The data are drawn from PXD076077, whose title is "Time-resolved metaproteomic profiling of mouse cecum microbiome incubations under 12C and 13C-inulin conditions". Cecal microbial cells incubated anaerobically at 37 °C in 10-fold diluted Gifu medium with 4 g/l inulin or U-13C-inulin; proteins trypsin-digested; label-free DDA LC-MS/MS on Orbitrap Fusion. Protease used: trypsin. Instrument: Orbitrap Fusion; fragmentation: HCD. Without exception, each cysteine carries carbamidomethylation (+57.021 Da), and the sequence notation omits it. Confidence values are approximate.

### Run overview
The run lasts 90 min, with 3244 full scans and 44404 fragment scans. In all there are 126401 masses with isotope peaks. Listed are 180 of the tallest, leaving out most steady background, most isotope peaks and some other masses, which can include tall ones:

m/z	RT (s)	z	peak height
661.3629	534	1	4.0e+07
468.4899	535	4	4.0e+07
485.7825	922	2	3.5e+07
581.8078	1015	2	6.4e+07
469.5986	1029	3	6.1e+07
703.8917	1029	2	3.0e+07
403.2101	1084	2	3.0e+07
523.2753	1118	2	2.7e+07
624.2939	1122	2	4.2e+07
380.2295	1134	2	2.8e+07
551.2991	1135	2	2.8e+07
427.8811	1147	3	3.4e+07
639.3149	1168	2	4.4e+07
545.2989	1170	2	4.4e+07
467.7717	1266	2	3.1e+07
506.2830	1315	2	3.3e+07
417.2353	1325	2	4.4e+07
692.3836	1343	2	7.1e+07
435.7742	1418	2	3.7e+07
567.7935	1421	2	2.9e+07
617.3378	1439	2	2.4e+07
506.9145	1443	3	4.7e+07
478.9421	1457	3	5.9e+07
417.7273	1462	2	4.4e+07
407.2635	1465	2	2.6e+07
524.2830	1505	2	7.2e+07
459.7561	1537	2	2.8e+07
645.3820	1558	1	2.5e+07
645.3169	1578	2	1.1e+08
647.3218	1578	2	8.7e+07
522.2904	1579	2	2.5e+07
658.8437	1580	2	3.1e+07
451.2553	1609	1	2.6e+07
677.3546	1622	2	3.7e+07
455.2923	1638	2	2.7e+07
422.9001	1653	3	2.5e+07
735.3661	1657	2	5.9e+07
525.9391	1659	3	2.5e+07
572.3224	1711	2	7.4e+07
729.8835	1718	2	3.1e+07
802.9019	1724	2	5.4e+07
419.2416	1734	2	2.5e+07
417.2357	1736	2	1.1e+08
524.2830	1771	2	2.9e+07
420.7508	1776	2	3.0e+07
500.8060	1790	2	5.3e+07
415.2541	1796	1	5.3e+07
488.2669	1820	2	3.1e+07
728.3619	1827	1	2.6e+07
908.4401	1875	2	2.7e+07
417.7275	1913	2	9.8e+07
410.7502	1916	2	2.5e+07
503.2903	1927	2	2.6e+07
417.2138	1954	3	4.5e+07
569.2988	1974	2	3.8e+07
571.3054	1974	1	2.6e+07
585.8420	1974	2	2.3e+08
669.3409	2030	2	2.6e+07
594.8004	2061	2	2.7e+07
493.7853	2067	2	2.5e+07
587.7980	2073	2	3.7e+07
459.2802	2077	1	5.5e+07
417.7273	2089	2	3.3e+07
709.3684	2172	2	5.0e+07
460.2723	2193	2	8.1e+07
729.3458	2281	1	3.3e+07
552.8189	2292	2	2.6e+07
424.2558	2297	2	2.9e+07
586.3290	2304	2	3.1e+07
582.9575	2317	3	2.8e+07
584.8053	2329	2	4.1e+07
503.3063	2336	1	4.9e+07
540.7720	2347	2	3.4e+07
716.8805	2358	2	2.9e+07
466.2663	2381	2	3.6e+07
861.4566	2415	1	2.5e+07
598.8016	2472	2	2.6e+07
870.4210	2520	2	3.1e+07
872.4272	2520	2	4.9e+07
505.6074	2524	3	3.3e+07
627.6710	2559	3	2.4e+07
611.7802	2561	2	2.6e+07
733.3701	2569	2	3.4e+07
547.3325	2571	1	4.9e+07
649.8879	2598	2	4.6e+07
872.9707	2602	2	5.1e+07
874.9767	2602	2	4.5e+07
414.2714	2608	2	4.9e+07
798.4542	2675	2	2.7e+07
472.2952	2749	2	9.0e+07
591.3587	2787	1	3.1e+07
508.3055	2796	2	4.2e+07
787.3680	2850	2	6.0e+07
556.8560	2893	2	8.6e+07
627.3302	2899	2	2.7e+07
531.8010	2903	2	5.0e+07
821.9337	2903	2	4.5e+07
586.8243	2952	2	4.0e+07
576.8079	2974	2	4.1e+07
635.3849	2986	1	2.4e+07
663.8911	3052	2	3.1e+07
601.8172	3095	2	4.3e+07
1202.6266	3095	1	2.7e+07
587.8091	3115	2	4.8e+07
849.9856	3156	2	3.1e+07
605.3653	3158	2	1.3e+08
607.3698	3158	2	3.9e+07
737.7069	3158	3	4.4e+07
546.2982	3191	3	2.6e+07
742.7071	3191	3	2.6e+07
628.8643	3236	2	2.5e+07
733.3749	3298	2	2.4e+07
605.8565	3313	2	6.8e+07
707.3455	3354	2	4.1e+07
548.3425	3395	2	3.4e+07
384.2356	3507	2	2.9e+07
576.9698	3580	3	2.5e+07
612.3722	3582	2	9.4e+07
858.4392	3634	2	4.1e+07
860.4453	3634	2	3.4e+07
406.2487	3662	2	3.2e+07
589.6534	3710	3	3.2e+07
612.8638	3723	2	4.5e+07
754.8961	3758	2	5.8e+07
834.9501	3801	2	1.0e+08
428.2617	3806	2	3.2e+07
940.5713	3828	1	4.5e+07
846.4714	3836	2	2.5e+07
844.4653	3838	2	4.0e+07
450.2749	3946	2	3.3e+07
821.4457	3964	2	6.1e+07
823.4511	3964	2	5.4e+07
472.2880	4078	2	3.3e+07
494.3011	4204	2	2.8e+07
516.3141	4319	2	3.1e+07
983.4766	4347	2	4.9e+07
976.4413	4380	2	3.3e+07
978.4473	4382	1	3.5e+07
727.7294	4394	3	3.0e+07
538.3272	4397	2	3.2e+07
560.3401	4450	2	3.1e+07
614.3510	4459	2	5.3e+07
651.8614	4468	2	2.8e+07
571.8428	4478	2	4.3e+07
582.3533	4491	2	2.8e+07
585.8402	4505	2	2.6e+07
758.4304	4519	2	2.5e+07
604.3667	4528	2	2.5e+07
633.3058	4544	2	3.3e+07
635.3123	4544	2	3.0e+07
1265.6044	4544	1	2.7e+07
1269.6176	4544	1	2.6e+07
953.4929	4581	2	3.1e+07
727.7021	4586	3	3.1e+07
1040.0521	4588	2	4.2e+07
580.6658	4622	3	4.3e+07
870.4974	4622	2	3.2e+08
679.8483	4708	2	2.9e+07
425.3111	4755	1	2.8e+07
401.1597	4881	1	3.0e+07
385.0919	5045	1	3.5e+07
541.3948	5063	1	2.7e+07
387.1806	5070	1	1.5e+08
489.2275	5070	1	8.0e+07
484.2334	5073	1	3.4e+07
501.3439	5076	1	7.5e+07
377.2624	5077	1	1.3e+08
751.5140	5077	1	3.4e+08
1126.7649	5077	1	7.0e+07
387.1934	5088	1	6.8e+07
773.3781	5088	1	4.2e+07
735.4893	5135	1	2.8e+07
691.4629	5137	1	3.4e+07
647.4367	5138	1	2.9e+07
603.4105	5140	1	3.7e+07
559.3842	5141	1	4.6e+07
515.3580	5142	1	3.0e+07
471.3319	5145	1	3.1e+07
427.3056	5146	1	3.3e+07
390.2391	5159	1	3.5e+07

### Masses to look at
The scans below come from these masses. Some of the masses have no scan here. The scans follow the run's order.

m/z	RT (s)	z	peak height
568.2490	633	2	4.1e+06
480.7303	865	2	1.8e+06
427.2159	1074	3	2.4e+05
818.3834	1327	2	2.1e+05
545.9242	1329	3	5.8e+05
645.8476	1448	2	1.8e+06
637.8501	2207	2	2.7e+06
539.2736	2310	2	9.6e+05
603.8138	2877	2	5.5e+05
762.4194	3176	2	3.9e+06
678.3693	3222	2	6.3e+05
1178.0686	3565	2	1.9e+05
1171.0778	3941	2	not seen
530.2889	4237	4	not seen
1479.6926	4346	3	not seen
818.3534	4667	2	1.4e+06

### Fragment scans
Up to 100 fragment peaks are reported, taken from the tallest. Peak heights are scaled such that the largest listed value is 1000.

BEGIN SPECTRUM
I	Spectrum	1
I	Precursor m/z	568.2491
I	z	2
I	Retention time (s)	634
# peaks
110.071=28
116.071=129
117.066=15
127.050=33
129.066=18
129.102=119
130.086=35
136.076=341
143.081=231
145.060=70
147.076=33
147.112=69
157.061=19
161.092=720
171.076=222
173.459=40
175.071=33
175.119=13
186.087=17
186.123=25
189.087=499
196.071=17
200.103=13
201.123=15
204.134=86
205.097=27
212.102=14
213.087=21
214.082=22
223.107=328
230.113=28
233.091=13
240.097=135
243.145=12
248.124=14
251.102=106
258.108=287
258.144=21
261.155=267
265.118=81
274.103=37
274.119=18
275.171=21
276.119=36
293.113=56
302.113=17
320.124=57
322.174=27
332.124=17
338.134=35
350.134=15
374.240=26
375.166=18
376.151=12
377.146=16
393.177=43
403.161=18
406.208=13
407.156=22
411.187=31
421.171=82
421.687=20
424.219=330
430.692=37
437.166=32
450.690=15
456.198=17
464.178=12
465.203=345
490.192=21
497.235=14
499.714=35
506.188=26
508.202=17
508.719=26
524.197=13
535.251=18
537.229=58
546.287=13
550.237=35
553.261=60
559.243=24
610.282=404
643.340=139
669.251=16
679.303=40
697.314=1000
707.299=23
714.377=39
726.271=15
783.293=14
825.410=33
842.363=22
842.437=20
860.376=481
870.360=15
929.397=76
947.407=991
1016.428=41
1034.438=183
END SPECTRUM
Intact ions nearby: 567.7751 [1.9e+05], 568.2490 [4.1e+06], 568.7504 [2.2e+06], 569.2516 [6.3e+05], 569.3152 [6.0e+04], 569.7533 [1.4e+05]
What each peak is: {"int SG-28": 117.066, "int SG-18": 127.050, "y1-18": 129.102, "y1-17": 130.086, "Y immonium": 136.076, "int SG": 145.060, "int SS-28": 147.076, "y1": 147.112, "int SS-18": 157.061, "a2": 161.092, "b2-18": 171.076, "int SS": 175.071, "y2-18": 186.123, "b2": 189.087, "y2": 204.134, "int SY-28": 223.107, "int SY-18": 233.091, "y3-18": 243.145, "a3": 248.124, "int SY": 251.102, "b3-18": 258.108, "y3": 261.155, "int EY-28": 265.118, "int SGE": 274.103, "b3": 276.119, "int EY": 293.113, "int SSY-18": 320.124, "int GEY-18": 332.124, "int SSY": 338.134, "int GEY": 350.134, "y4-18": 406.208, "int GEYG": 407.156, "b4-18": 421.171, "y8-18^2": 421.687, "y4": 424.219, "y8^2": 430.692, "int YSGE": 437.166, "y9-18^2": 465.203, "b5-18": 508.202, "y10-18^2": 508.719, "y5-18": 535.251, "y5": 553.261, "prec-18^2": 559.243, "y6": 610.282, "y7-18": 679.303, "y7": 697.314, "y8-18": 842.363, "y8": 860.376, "y9-18": 929.397, "y9": 947.407, "y10-18": 1016.428, "y10": 1034.438}
Best candidate: TSSYSGEYGGK
Confidence in the match: very strong

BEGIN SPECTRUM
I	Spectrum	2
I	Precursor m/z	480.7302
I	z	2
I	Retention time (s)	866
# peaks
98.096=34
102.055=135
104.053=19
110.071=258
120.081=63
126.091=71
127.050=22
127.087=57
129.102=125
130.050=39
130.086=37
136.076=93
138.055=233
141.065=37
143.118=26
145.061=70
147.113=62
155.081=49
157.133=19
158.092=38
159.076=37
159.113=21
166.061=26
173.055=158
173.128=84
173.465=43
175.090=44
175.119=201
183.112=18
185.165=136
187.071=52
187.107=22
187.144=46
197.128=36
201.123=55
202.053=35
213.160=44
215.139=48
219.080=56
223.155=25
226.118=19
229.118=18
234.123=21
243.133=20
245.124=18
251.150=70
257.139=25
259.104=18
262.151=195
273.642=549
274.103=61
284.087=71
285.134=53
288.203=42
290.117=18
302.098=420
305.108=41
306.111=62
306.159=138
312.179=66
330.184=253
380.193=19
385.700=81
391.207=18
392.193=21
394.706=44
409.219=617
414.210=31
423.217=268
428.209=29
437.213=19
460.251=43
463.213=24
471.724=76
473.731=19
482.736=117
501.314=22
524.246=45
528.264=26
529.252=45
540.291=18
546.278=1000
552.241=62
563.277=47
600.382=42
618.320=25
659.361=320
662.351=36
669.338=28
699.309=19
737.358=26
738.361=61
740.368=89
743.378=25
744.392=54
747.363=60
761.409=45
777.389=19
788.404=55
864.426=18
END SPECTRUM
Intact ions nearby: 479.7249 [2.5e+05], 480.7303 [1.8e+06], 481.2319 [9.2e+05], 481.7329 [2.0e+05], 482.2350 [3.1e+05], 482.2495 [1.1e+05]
What each peak is: {"E immonium": 102.055, "H immonium": 110.071, "F immonium": 120.081, "a2": 145.061, "y1-17": 158.092, "int GE-28": 159.076, "b2": 173.055, "y1": 175.119, "int GE": 187.071, "int EI-28": 215.139, "int IH-28": 223.155, "int EI": 243.133, "y2-17": 245.124, "int IH": 251.150, "int HF-28": 257.139, "y2": 262.151, "y4^2": 273.642, "a3": 274.103, "b3-18": 284.087, "int HF": 285.134, "b3": 302.098, "y5^2": 330.184, "int EIH": 380.193, "y6-18^2": 385.700, "y3-18": 391.207, "y3-17": 392.193, "y6^2": 394.706, "y3": 409.219, "y7-18^2": 414.210, "y7^2": 423.217, "int GEIH": 437.213, "prec-18^2": 471.724, "a5": 524.246, "y4-18": 528.264, "y4-17": 529.252, "y4": 546.278, "b5": 552.241, "y5": 659.361, "b6": 699.309, "y6": 788.404}
Best candidate: DGEIHFSR
Confidence in the match: very strong

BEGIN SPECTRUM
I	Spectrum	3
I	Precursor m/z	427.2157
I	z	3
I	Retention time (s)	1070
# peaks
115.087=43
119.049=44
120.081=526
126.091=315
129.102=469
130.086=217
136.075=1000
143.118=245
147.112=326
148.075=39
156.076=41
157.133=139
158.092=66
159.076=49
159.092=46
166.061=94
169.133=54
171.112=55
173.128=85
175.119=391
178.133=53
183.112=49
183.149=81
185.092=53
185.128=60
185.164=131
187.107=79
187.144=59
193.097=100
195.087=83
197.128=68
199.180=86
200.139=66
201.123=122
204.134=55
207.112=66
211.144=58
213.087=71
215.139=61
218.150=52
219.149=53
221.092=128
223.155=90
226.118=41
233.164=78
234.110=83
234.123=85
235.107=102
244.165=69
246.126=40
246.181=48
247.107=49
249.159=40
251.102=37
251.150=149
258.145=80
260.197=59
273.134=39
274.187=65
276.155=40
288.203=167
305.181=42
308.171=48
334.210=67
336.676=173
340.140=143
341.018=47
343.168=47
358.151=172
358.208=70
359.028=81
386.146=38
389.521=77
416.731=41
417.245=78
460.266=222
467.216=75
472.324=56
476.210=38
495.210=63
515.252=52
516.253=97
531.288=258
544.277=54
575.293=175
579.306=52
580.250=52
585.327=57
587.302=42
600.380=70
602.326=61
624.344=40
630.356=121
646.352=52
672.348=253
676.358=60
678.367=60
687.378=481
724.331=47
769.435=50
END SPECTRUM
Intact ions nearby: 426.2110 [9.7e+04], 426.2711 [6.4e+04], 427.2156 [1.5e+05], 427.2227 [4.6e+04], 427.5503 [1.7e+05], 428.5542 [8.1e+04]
What each peak is: {"Y immonium": 136.075, "y1-17": 158.092, "W immonium": 159.092, "y1": 175.119, "a2": 223.155, "b2": 251.150, "y2": 274.187, "b3": 308.171, "y5^2": 336.676, "int HGY": 358.151, "y9^3": 389.521, "y3": 460.266, "int HGYH": 495.210, "y8^2": 515.252, "y4": 575.293, "y5": 672.348}
Best candidate: LHGYHPDWVR
Confidence in the match: very strong

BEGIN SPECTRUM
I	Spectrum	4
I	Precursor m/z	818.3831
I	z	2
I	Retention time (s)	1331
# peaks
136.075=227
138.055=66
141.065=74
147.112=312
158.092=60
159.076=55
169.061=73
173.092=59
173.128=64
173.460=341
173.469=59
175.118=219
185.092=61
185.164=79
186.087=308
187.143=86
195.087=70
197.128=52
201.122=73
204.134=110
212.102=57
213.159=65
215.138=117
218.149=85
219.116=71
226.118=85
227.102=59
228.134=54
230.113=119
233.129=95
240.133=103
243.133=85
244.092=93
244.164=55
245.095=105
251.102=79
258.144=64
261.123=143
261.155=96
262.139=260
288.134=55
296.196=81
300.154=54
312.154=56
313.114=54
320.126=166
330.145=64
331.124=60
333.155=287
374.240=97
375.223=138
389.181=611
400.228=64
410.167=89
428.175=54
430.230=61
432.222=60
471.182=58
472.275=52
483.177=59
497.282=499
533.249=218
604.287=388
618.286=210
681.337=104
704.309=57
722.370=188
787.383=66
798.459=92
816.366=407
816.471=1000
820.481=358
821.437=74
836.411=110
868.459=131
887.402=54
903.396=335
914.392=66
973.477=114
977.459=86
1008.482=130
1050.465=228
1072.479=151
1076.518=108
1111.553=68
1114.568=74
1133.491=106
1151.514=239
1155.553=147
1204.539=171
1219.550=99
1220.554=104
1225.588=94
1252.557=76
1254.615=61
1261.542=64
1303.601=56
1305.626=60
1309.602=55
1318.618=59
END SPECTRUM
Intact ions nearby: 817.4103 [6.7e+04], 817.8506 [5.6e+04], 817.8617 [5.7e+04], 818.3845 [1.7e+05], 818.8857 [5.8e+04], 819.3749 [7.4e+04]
What each peak is: {"Y immonium": 136.075, "y1": 147.112, "a2": 158.092, "b2-17": 169.061, "b2": 186.087, "y2": 262.139, "b3": 333.155, "y3": 375.223, "b4": 432.222, "y6": 722.370, "y7": 836.411, "b8": 914.392, "y8": 973.477, "y9": 1133.491, "y10": 1204.539, "b11": 1261.542, "y11": 1303.601}
Best candidate: ANFVACHNPSYIN(deam)K
Confidence in the match: very strong

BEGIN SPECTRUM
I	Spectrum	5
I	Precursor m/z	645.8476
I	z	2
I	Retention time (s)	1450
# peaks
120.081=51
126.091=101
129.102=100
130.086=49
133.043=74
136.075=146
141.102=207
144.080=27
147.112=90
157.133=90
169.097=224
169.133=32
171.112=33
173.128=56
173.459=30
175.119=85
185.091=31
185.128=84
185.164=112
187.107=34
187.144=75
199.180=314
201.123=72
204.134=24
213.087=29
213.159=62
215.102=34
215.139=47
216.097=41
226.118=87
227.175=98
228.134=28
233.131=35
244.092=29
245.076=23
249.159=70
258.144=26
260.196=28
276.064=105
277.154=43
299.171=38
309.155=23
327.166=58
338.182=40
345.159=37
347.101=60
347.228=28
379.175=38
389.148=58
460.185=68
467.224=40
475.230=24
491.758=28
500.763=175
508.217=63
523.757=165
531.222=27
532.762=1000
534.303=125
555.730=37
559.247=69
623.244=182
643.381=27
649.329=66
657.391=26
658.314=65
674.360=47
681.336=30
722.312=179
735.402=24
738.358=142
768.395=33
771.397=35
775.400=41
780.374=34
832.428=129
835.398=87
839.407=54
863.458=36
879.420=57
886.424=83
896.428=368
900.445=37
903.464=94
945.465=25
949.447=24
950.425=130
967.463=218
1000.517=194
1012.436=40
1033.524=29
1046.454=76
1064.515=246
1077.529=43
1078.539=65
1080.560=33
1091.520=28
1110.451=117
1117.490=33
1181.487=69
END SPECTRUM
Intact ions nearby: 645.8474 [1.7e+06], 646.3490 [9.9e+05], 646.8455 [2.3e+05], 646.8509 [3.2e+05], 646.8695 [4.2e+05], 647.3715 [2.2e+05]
What each peak is: {"Y immonium": 136.075, "y1": 175.119, "a2": 199.180, "int GTG": 216.097, "int PAG": 226.118, "b2": 227.175, "int PAGT": 327.166, "y2": 338.182, "y9-18^2": 475.230, "y10-64^2": 500.763, "y10-18^2": 523.757, "int PAGTGM(ox)": 531.222, "y10^2": 532.762, "y4": 534.303, "y6-64": 674.360, "y5": 681.336, "y6": 738.358, "y8-64": 832.428, "y7": 839.407, "y8": 896.428, "y9-64": 903.464, "y9-18": 949.447, "y9": 967.463, "y10-64": 1000.517, "y10": 1064.515}
Best candidate: IIPAGTGM(ox)PVYR
Confidence in the match: very strong

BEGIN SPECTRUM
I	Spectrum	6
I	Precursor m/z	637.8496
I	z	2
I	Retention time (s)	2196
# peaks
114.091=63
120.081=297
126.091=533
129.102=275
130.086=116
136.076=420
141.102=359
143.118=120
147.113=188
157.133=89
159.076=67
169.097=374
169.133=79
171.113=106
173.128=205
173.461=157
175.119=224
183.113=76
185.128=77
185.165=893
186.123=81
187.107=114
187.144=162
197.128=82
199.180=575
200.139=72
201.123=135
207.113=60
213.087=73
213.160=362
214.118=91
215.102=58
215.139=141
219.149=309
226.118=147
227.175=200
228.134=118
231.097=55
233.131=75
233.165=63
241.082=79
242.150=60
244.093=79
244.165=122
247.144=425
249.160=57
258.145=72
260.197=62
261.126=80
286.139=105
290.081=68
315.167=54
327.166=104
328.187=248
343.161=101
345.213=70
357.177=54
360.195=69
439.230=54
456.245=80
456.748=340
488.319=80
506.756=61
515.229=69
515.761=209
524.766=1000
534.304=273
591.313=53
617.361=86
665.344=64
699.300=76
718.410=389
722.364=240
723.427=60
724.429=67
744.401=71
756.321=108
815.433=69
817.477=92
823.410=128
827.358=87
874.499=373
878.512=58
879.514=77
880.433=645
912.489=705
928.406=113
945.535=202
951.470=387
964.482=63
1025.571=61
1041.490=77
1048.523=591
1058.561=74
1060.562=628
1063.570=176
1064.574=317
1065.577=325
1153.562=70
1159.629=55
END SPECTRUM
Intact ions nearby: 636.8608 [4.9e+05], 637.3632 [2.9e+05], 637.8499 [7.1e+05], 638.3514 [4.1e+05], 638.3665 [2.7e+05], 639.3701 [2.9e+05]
Against scan 5, this peptide measures about 16.00 Da lighter. Shared peaks include that scan's b2, y1 and y4. Moved by the same mass: scan 5's y5 to 665.344, y6 to 722.364, y7 to 823.410, y8 to 880.433, y9 to 951.470.
What each peak is: {"Y immonium": 136.076, "y1": 175.119, "a2": 199.180, "int PAG": 226.118, "b2": 227.175, "int PAGT": 327.166, "int PAGTGM": 515.229, "y10-18^2": 515.761, "y10^2": 524.766, "y4": 534.304, "y5": 665.344, "y6": 722.364, "y7": 823.410, "y8": 880.433, "y9": 951.470, "y10": 1048.523}
Best candidate: IIPAGTGMPVYR
Confidence in the match: very strong

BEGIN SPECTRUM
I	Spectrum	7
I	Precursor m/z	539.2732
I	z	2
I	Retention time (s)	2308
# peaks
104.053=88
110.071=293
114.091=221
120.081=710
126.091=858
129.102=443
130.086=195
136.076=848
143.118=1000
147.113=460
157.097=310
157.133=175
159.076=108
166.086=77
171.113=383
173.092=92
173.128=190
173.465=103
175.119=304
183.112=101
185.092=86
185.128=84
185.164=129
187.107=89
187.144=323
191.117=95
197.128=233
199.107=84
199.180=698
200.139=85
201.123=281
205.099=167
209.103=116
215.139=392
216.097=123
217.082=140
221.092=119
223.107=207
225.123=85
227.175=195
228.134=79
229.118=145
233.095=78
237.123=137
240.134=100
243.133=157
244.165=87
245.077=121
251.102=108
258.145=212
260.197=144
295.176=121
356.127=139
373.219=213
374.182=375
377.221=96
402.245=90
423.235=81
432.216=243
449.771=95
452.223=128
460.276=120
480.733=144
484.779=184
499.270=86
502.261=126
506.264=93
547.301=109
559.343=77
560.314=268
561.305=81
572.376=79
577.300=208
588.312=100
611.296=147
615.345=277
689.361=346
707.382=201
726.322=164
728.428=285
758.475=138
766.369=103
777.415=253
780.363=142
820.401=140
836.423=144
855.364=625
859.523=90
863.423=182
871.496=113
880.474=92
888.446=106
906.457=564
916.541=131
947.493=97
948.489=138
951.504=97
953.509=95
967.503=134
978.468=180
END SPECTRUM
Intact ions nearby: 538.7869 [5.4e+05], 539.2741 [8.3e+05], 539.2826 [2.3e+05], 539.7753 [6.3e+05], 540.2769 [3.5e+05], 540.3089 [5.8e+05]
What each peak is: {"M immonium": 104.053, "H immonium": 110.071, "F immonium": 120.081, "a2": 129.102, "b2": 157.097, "y1": 166.086, "y2": 237.123, "b3-18": 240.134, "b3": 258.145, "y3": 374.182, "y8-18^2": 452.223, "y9-18^2": 480.733, "y5": 588.312, "y6": 689.361, "y7": 820.401, "y9": 978.468}
Best candidate: VGTMTTIHAF
Confidence in the match: strong

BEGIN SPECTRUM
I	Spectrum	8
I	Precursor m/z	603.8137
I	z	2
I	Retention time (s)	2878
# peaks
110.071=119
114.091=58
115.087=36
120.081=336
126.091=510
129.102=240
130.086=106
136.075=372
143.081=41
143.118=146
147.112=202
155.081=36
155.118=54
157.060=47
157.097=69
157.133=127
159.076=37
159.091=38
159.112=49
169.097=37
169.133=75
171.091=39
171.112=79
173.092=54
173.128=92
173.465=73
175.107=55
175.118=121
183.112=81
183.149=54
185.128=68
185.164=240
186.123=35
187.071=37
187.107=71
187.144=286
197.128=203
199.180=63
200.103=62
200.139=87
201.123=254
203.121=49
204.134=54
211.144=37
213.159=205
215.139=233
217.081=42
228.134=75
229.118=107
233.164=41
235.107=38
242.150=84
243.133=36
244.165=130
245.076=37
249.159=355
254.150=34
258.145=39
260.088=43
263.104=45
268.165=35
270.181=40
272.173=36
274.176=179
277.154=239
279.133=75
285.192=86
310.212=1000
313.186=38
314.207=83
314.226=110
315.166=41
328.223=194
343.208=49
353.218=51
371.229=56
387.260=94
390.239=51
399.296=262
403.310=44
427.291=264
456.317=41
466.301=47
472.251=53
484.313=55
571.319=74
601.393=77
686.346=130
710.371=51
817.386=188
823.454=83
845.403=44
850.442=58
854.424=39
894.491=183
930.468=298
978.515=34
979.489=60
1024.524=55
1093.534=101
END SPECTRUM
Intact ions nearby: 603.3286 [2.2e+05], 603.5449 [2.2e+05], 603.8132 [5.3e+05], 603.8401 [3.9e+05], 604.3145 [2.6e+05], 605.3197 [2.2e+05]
What each peak is: {"Y immonium": 136.075, "y1": 175.118, "a2": 249.159, "y2": 272.173, "b2": 277.154, "y3": 343.208, "b3": 390.239, "y4": 472.251, "y5": 571.319, "y6": 686.346, "y7": 817.386, "y8": 930.468, "y9": 1093.534}
Best candidate: IYLMDVEAPR
Confidence in the match: very strong

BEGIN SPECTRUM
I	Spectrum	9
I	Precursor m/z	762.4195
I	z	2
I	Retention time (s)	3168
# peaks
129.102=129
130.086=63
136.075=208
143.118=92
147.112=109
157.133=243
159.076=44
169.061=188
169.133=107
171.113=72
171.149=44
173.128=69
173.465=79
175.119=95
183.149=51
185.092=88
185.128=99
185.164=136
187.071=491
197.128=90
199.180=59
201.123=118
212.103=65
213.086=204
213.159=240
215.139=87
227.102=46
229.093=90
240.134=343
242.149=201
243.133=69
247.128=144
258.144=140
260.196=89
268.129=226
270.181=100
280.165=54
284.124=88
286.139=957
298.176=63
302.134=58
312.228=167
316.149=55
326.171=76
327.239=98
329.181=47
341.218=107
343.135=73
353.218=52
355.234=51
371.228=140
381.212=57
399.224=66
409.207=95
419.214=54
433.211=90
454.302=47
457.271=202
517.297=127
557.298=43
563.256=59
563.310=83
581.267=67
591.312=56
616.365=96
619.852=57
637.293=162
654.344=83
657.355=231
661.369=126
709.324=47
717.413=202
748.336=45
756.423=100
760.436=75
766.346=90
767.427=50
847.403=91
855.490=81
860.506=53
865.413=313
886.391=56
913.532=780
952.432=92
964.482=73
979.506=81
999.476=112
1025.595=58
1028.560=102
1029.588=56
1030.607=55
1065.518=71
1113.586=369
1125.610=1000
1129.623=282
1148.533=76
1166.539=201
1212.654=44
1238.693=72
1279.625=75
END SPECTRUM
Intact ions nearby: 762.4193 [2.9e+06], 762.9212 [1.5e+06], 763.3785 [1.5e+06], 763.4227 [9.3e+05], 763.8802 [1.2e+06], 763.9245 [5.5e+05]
What each peak is: {"y1-18": 129.102, "y1-17": 130.086, "y1": 147.112, "a2": 159.076, "b2-18": 169.061, "b2": 187.071, "a3": 258.144, "y2": 260.196, "b3-18": 268.129, "int GVL": 270.181, "int PVT-18": 280.165, "b3": 286.139, "int PVT": 298.176, "int LPD": 326.171, "int TVQ": 329.181, "y3-18": 371.228, "b4-18": 381.212, "b4": 399.224, "int PDPV": 409.207, "y8^2": 457.271, "y4": 517.297, "y10^2": 563.310, "y5": 616.365, "y11^2": 619.852, "int PVTVQE": 654.344, "y6": 717.413, "y8": 913.532, "y9": 1028.560, "y10": 1125.610, "y11": 1238.693}
Best candidate: EGVLPDPVTVQEIK
Confidence in the match: very strong
Probable second peptide in the scan: EGGHTVGAGVVSDILD, 2+, precursor 763.38. Ions: y2 247.128, b6 581.267, b8 709.324, b9 766.346, b10 865.413, b11 964.482, b13 1166.539, b14 1279.625

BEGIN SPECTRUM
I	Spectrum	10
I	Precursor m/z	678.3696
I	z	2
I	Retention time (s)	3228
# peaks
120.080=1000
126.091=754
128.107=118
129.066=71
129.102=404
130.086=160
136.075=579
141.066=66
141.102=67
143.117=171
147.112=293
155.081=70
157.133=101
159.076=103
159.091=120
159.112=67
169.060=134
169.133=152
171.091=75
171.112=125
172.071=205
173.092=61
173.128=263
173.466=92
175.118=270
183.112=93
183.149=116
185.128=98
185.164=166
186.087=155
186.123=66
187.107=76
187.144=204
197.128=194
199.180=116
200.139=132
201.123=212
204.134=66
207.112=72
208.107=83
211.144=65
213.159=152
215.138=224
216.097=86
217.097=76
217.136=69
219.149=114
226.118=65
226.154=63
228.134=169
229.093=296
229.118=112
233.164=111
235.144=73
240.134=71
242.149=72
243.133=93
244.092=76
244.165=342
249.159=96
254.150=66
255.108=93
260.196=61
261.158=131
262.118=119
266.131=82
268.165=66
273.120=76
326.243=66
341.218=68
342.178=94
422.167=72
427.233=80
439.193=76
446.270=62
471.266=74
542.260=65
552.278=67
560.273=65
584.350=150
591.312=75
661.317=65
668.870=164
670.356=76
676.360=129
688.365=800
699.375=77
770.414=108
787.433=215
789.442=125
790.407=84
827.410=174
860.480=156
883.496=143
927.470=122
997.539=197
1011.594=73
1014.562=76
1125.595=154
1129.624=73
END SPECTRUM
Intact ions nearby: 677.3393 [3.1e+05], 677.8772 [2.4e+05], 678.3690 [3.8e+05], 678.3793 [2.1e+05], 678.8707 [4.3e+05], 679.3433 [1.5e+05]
What each peak is: {"F immonium": 120.080, "y1-18": 129.102, "y1-17": 130.086, "y1": 147.112, "b2": 172.071, "int GGL": 228.134, "b3": 229.093, "int LNI": 341.218, "b4": 342.178, "b5-17": 439.193, "int PPFAE": 542.260, "b6-17": 552.278, "y5": 591.312, "y6-18": 670.356, "y6": 688.365, "y7-17": 770.414, "y7": 787.433, "y8-17": 883.496, "y9-17": 997.539, "y9": 1014.562}
Best candidate: NGGLNIVPPFAEK
Confidence in the match: very strong

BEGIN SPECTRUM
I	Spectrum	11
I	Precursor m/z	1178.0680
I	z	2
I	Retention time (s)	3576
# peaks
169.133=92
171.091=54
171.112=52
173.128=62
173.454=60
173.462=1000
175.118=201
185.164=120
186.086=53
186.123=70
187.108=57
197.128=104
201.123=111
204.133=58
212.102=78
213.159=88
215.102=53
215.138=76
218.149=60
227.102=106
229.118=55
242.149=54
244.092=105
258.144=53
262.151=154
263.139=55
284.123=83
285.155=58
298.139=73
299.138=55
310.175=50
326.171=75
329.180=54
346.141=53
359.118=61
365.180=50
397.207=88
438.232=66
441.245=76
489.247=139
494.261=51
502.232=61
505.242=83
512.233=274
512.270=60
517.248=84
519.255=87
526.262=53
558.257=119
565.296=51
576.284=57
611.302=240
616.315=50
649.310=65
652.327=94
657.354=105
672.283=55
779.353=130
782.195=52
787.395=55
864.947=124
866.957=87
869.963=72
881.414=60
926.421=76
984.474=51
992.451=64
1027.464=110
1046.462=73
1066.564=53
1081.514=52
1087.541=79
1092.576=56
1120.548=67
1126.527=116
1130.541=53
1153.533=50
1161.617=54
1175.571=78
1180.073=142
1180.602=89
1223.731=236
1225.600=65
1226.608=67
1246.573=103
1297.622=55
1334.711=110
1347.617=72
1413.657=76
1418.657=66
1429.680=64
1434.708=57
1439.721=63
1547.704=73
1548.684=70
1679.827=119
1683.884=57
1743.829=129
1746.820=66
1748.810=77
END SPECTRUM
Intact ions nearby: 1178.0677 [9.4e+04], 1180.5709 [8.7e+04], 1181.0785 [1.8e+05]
What each peak is: {"a2": 169.133, "b2": 197.128, "y2": 310.175, "b3": 326.171, "b4-18": 365.180, "y4-64": 494.261, "y4": 558.257, "b6": 611.302, "y8-64": 881.414, "y9": 1046.462, "y11": 1246.573, "y12": 1347.617, "y13": 1418.657, "y14": 1547.704, "y16-64": 1679.827, "y16": 1743.829}
Best candidate: VPEGLDPVEATSLTCAGVTM(ox)YK isolated at M+1
Confidence in the match: strong

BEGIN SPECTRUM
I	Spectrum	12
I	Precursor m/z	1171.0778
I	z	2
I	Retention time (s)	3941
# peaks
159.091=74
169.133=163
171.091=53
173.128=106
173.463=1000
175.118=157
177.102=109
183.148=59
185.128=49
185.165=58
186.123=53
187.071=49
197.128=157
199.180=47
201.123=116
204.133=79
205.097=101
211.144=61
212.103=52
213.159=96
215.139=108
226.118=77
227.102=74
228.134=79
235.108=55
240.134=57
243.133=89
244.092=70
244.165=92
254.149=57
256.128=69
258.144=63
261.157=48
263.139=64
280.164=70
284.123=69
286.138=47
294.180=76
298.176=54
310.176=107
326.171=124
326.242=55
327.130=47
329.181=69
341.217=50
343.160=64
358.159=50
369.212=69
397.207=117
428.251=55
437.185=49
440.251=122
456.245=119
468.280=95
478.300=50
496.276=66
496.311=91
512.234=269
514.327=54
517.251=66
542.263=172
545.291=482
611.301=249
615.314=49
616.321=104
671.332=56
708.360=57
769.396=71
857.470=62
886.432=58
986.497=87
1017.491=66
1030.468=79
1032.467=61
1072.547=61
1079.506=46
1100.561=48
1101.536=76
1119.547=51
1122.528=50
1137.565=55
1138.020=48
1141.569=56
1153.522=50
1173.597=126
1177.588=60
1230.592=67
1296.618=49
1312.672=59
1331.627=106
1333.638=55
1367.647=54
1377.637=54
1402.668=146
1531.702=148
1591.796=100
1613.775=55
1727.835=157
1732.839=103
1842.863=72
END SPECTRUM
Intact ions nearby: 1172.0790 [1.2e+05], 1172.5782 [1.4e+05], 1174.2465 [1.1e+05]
What each peak is: {"a2": 169.133, "b2": 197.128, "int AGV": 228.134, "int GVT-18": 240.134, "int GVT": 258.144, "int PEG": 284.123, "int GLD": 286.138, "a3": 298.176, "y2": 310.176, "b3": 326.171, "int AGVT": 329.181, "int PEGL": 397.207, "a5": 468.280, "b5": 496.276, "int PEGLD": 512.234, "y4": 542.263, "b6": 611.301, "b7": 708.360, "y7": 769.396, "y9": 1030.468, "y11": 1230.592, "y12": 1331.627, "y13": 1402.668, "y14": 1531.702, "y16": 1727.835, "y17": 1842.863}
Best candidate: VPEGLDPVEATSLTCAGVTMYK isolated at M+3
Confidence in the match: very strong

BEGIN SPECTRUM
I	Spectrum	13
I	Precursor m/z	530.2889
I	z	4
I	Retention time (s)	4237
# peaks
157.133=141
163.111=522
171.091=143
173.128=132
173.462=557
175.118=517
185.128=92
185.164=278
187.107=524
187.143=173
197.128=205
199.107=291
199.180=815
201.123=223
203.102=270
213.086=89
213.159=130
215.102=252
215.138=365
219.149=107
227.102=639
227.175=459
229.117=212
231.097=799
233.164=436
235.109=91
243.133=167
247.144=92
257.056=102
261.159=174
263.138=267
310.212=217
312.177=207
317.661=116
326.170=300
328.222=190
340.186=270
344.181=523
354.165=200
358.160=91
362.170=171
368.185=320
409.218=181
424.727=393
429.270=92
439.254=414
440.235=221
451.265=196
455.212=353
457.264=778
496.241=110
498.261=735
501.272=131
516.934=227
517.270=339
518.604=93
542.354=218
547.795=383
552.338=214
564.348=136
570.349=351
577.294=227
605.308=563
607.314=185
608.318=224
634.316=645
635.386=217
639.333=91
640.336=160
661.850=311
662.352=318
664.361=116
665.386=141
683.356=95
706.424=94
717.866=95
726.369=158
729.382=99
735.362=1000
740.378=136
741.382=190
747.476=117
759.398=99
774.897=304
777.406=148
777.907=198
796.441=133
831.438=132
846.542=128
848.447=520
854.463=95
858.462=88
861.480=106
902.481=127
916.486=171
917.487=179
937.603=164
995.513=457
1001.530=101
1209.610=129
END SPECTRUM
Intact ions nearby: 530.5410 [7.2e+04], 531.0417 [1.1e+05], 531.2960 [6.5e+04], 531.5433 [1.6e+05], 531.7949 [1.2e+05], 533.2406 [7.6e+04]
What each peak is: {"y1": 175.118, "int DV-28": 187.107, "int LT-28": 187.143, "int LT-18": 197.128, "int PE-28": 199.107, "a2": 199.180, "int ID-28": 201.123, "int TE-28": 203.102, "int TE-18": 213.086, "int DV": 215.102, "int LT": 215.138, "int VF-28": 219.149, "int PE": 227.102, "b2": 227.175, "int ID": 229.117, "int TE": 231.097, "int FL-28": 233.164, "int EI": 243.133, "int VF": 247.144, "int FL": 261.159, "b3-18": 310.212, "y2": 312.177, "y5^2": 317.661, "int LTE-18": 326.170, "b3": 328.222, "int EIP": 340.186, "int LTE": 344.181, "int EID": 358.160, "int DVF": 362.170, "y6^2": 368.185, "int LTGH": 409.218, "y7^2": 424.727, "a4": 429.270, "b4-18": 439.254, "y3": 440.235, "int PEID": 455.212, "b4": 457.264, "y8^2": 498.261, "y13^3": 516.934, "y13^3+i": 517.270, "a5": 542.354, "y9^2": 547.795, "b5-18": 552.338, "b5": 570.349, "y4": 577.294, "y10^2": 605.308, "y5": 634.316, "y11^2": 661.850, "y11^2+i": 662.352, "y12^2": 726.369, "y6": 735.362, "y13^2": 774.897, "b7": 796.441, "y14^2": 831.438, "y7": 848.447, "y8": 995.513, "y10": 1209.610}
Best candidate: ILTEIPEIDVFLTGHQHR
Confidence in the match: very strong

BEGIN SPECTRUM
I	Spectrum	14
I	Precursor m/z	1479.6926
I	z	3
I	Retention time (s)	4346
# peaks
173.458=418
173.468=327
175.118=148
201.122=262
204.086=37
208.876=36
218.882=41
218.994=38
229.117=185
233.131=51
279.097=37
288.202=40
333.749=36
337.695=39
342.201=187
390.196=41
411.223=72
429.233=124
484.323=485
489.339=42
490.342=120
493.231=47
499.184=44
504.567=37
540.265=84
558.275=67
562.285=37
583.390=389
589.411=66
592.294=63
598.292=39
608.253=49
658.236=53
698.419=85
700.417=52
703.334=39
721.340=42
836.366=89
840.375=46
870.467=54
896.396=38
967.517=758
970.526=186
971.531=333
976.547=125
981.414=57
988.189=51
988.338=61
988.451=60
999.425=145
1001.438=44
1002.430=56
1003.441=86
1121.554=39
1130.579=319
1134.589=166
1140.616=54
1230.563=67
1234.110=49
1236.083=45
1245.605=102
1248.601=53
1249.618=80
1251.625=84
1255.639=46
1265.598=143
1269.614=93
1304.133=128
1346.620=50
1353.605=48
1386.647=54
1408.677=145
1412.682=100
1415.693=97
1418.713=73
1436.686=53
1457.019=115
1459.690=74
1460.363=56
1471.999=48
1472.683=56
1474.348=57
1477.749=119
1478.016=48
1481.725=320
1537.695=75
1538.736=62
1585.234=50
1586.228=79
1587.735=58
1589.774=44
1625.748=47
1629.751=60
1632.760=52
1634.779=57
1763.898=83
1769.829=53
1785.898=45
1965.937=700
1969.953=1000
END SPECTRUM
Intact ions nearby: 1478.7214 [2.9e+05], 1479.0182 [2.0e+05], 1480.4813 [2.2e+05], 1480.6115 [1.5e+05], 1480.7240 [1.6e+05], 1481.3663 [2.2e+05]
What each peak is: no assignments
Best candidate: no peptide assigned

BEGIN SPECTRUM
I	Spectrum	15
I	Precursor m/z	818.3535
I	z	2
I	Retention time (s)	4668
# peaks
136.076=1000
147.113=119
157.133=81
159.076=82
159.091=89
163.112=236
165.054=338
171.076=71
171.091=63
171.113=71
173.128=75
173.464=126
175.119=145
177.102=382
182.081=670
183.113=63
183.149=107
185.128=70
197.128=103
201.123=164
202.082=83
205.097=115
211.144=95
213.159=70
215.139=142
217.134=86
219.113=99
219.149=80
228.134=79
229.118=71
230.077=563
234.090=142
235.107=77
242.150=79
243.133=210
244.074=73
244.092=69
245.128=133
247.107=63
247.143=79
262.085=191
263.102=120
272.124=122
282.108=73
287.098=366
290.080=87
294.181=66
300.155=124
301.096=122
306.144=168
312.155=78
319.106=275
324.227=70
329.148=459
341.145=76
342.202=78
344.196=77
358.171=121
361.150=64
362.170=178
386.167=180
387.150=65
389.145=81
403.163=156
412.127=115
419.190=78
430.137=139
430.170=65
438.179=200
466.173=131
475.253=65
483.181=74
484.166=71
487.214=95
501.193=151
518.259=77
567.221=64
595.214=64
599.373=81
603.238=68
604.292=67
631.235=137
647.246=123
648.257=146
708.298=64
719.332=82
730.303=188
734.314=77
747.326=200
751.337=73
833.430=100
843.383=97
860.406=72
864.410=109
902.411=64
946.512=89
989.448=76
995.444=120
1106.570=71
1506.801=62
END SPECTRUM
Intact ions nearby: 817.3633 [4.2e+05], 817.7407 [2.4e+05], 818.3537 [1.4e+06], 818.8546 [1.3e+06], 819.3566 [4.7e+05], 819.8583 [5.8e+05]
What each peak is: {"Y immonium": 136.076, "y1": 182.081, "a2": 202.082, "b2": 230.077, "int DGV": 272.124, "b3": 287.098, "int CTG-18": 301.096, "int TGF": 306.144, "int CTG": 319.106, "y2": 329.148, "int VLE": 342.202, "a4": 358.171, "int VDF": 362.170, "b4": 386.167, "int DGVD": 387.150, "int LEC": 403.163, "int GVDF": 419.190, "int CTGF": 466.173, "int DFVL": 475.253, "b5-18": 483.181, "b5-17": 484.166, "y4": 487.214, "b5": 501.193, "b6-17": 631.235, "y5": 647.246, "b6": 648.257, "a7": 719.332, "b7-17": 730.303, "b7": 747.326, "b8-17": 843.383, "b8": 860.406, "b9": 989.448}
Best candidate: NDGVDFVLECTGFY
Confidence in the match: very strong

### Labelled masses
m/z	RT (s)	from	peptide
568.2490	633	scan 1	TSSYSGEYGGK
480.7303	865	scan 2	DGEIHFSR
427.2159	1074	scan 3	LHGYHPDWVR
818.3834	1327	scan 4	ANFVACHNPSYIN(deam)K
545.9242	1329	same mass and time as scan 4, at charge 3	ANFVACHNPSYIN(deam)K
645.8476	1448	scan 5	IIPAGTGM(ox)PVYR
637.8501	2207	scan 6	IIPAGTGMPVYR
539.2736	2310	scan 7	VGTMTTIHAF
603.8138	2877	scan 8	IYLMDVEAPR
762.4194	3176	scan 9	EGVLPDPVTVQEIK
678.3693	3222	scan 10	NGGLNIVPPFAEK
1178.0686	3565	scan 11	VPEGLDPVEATSLTCAGVTM(ox)YK isolated at M+1
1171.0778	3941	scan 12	VPEGLDPVEATSLTCAGVTMYK isolated at M+3
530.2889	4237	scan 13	ILTEIPEIDVFLTGHQHR
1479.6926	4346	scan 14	not assigned
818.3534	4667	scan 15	NDGVDFVLECTGFY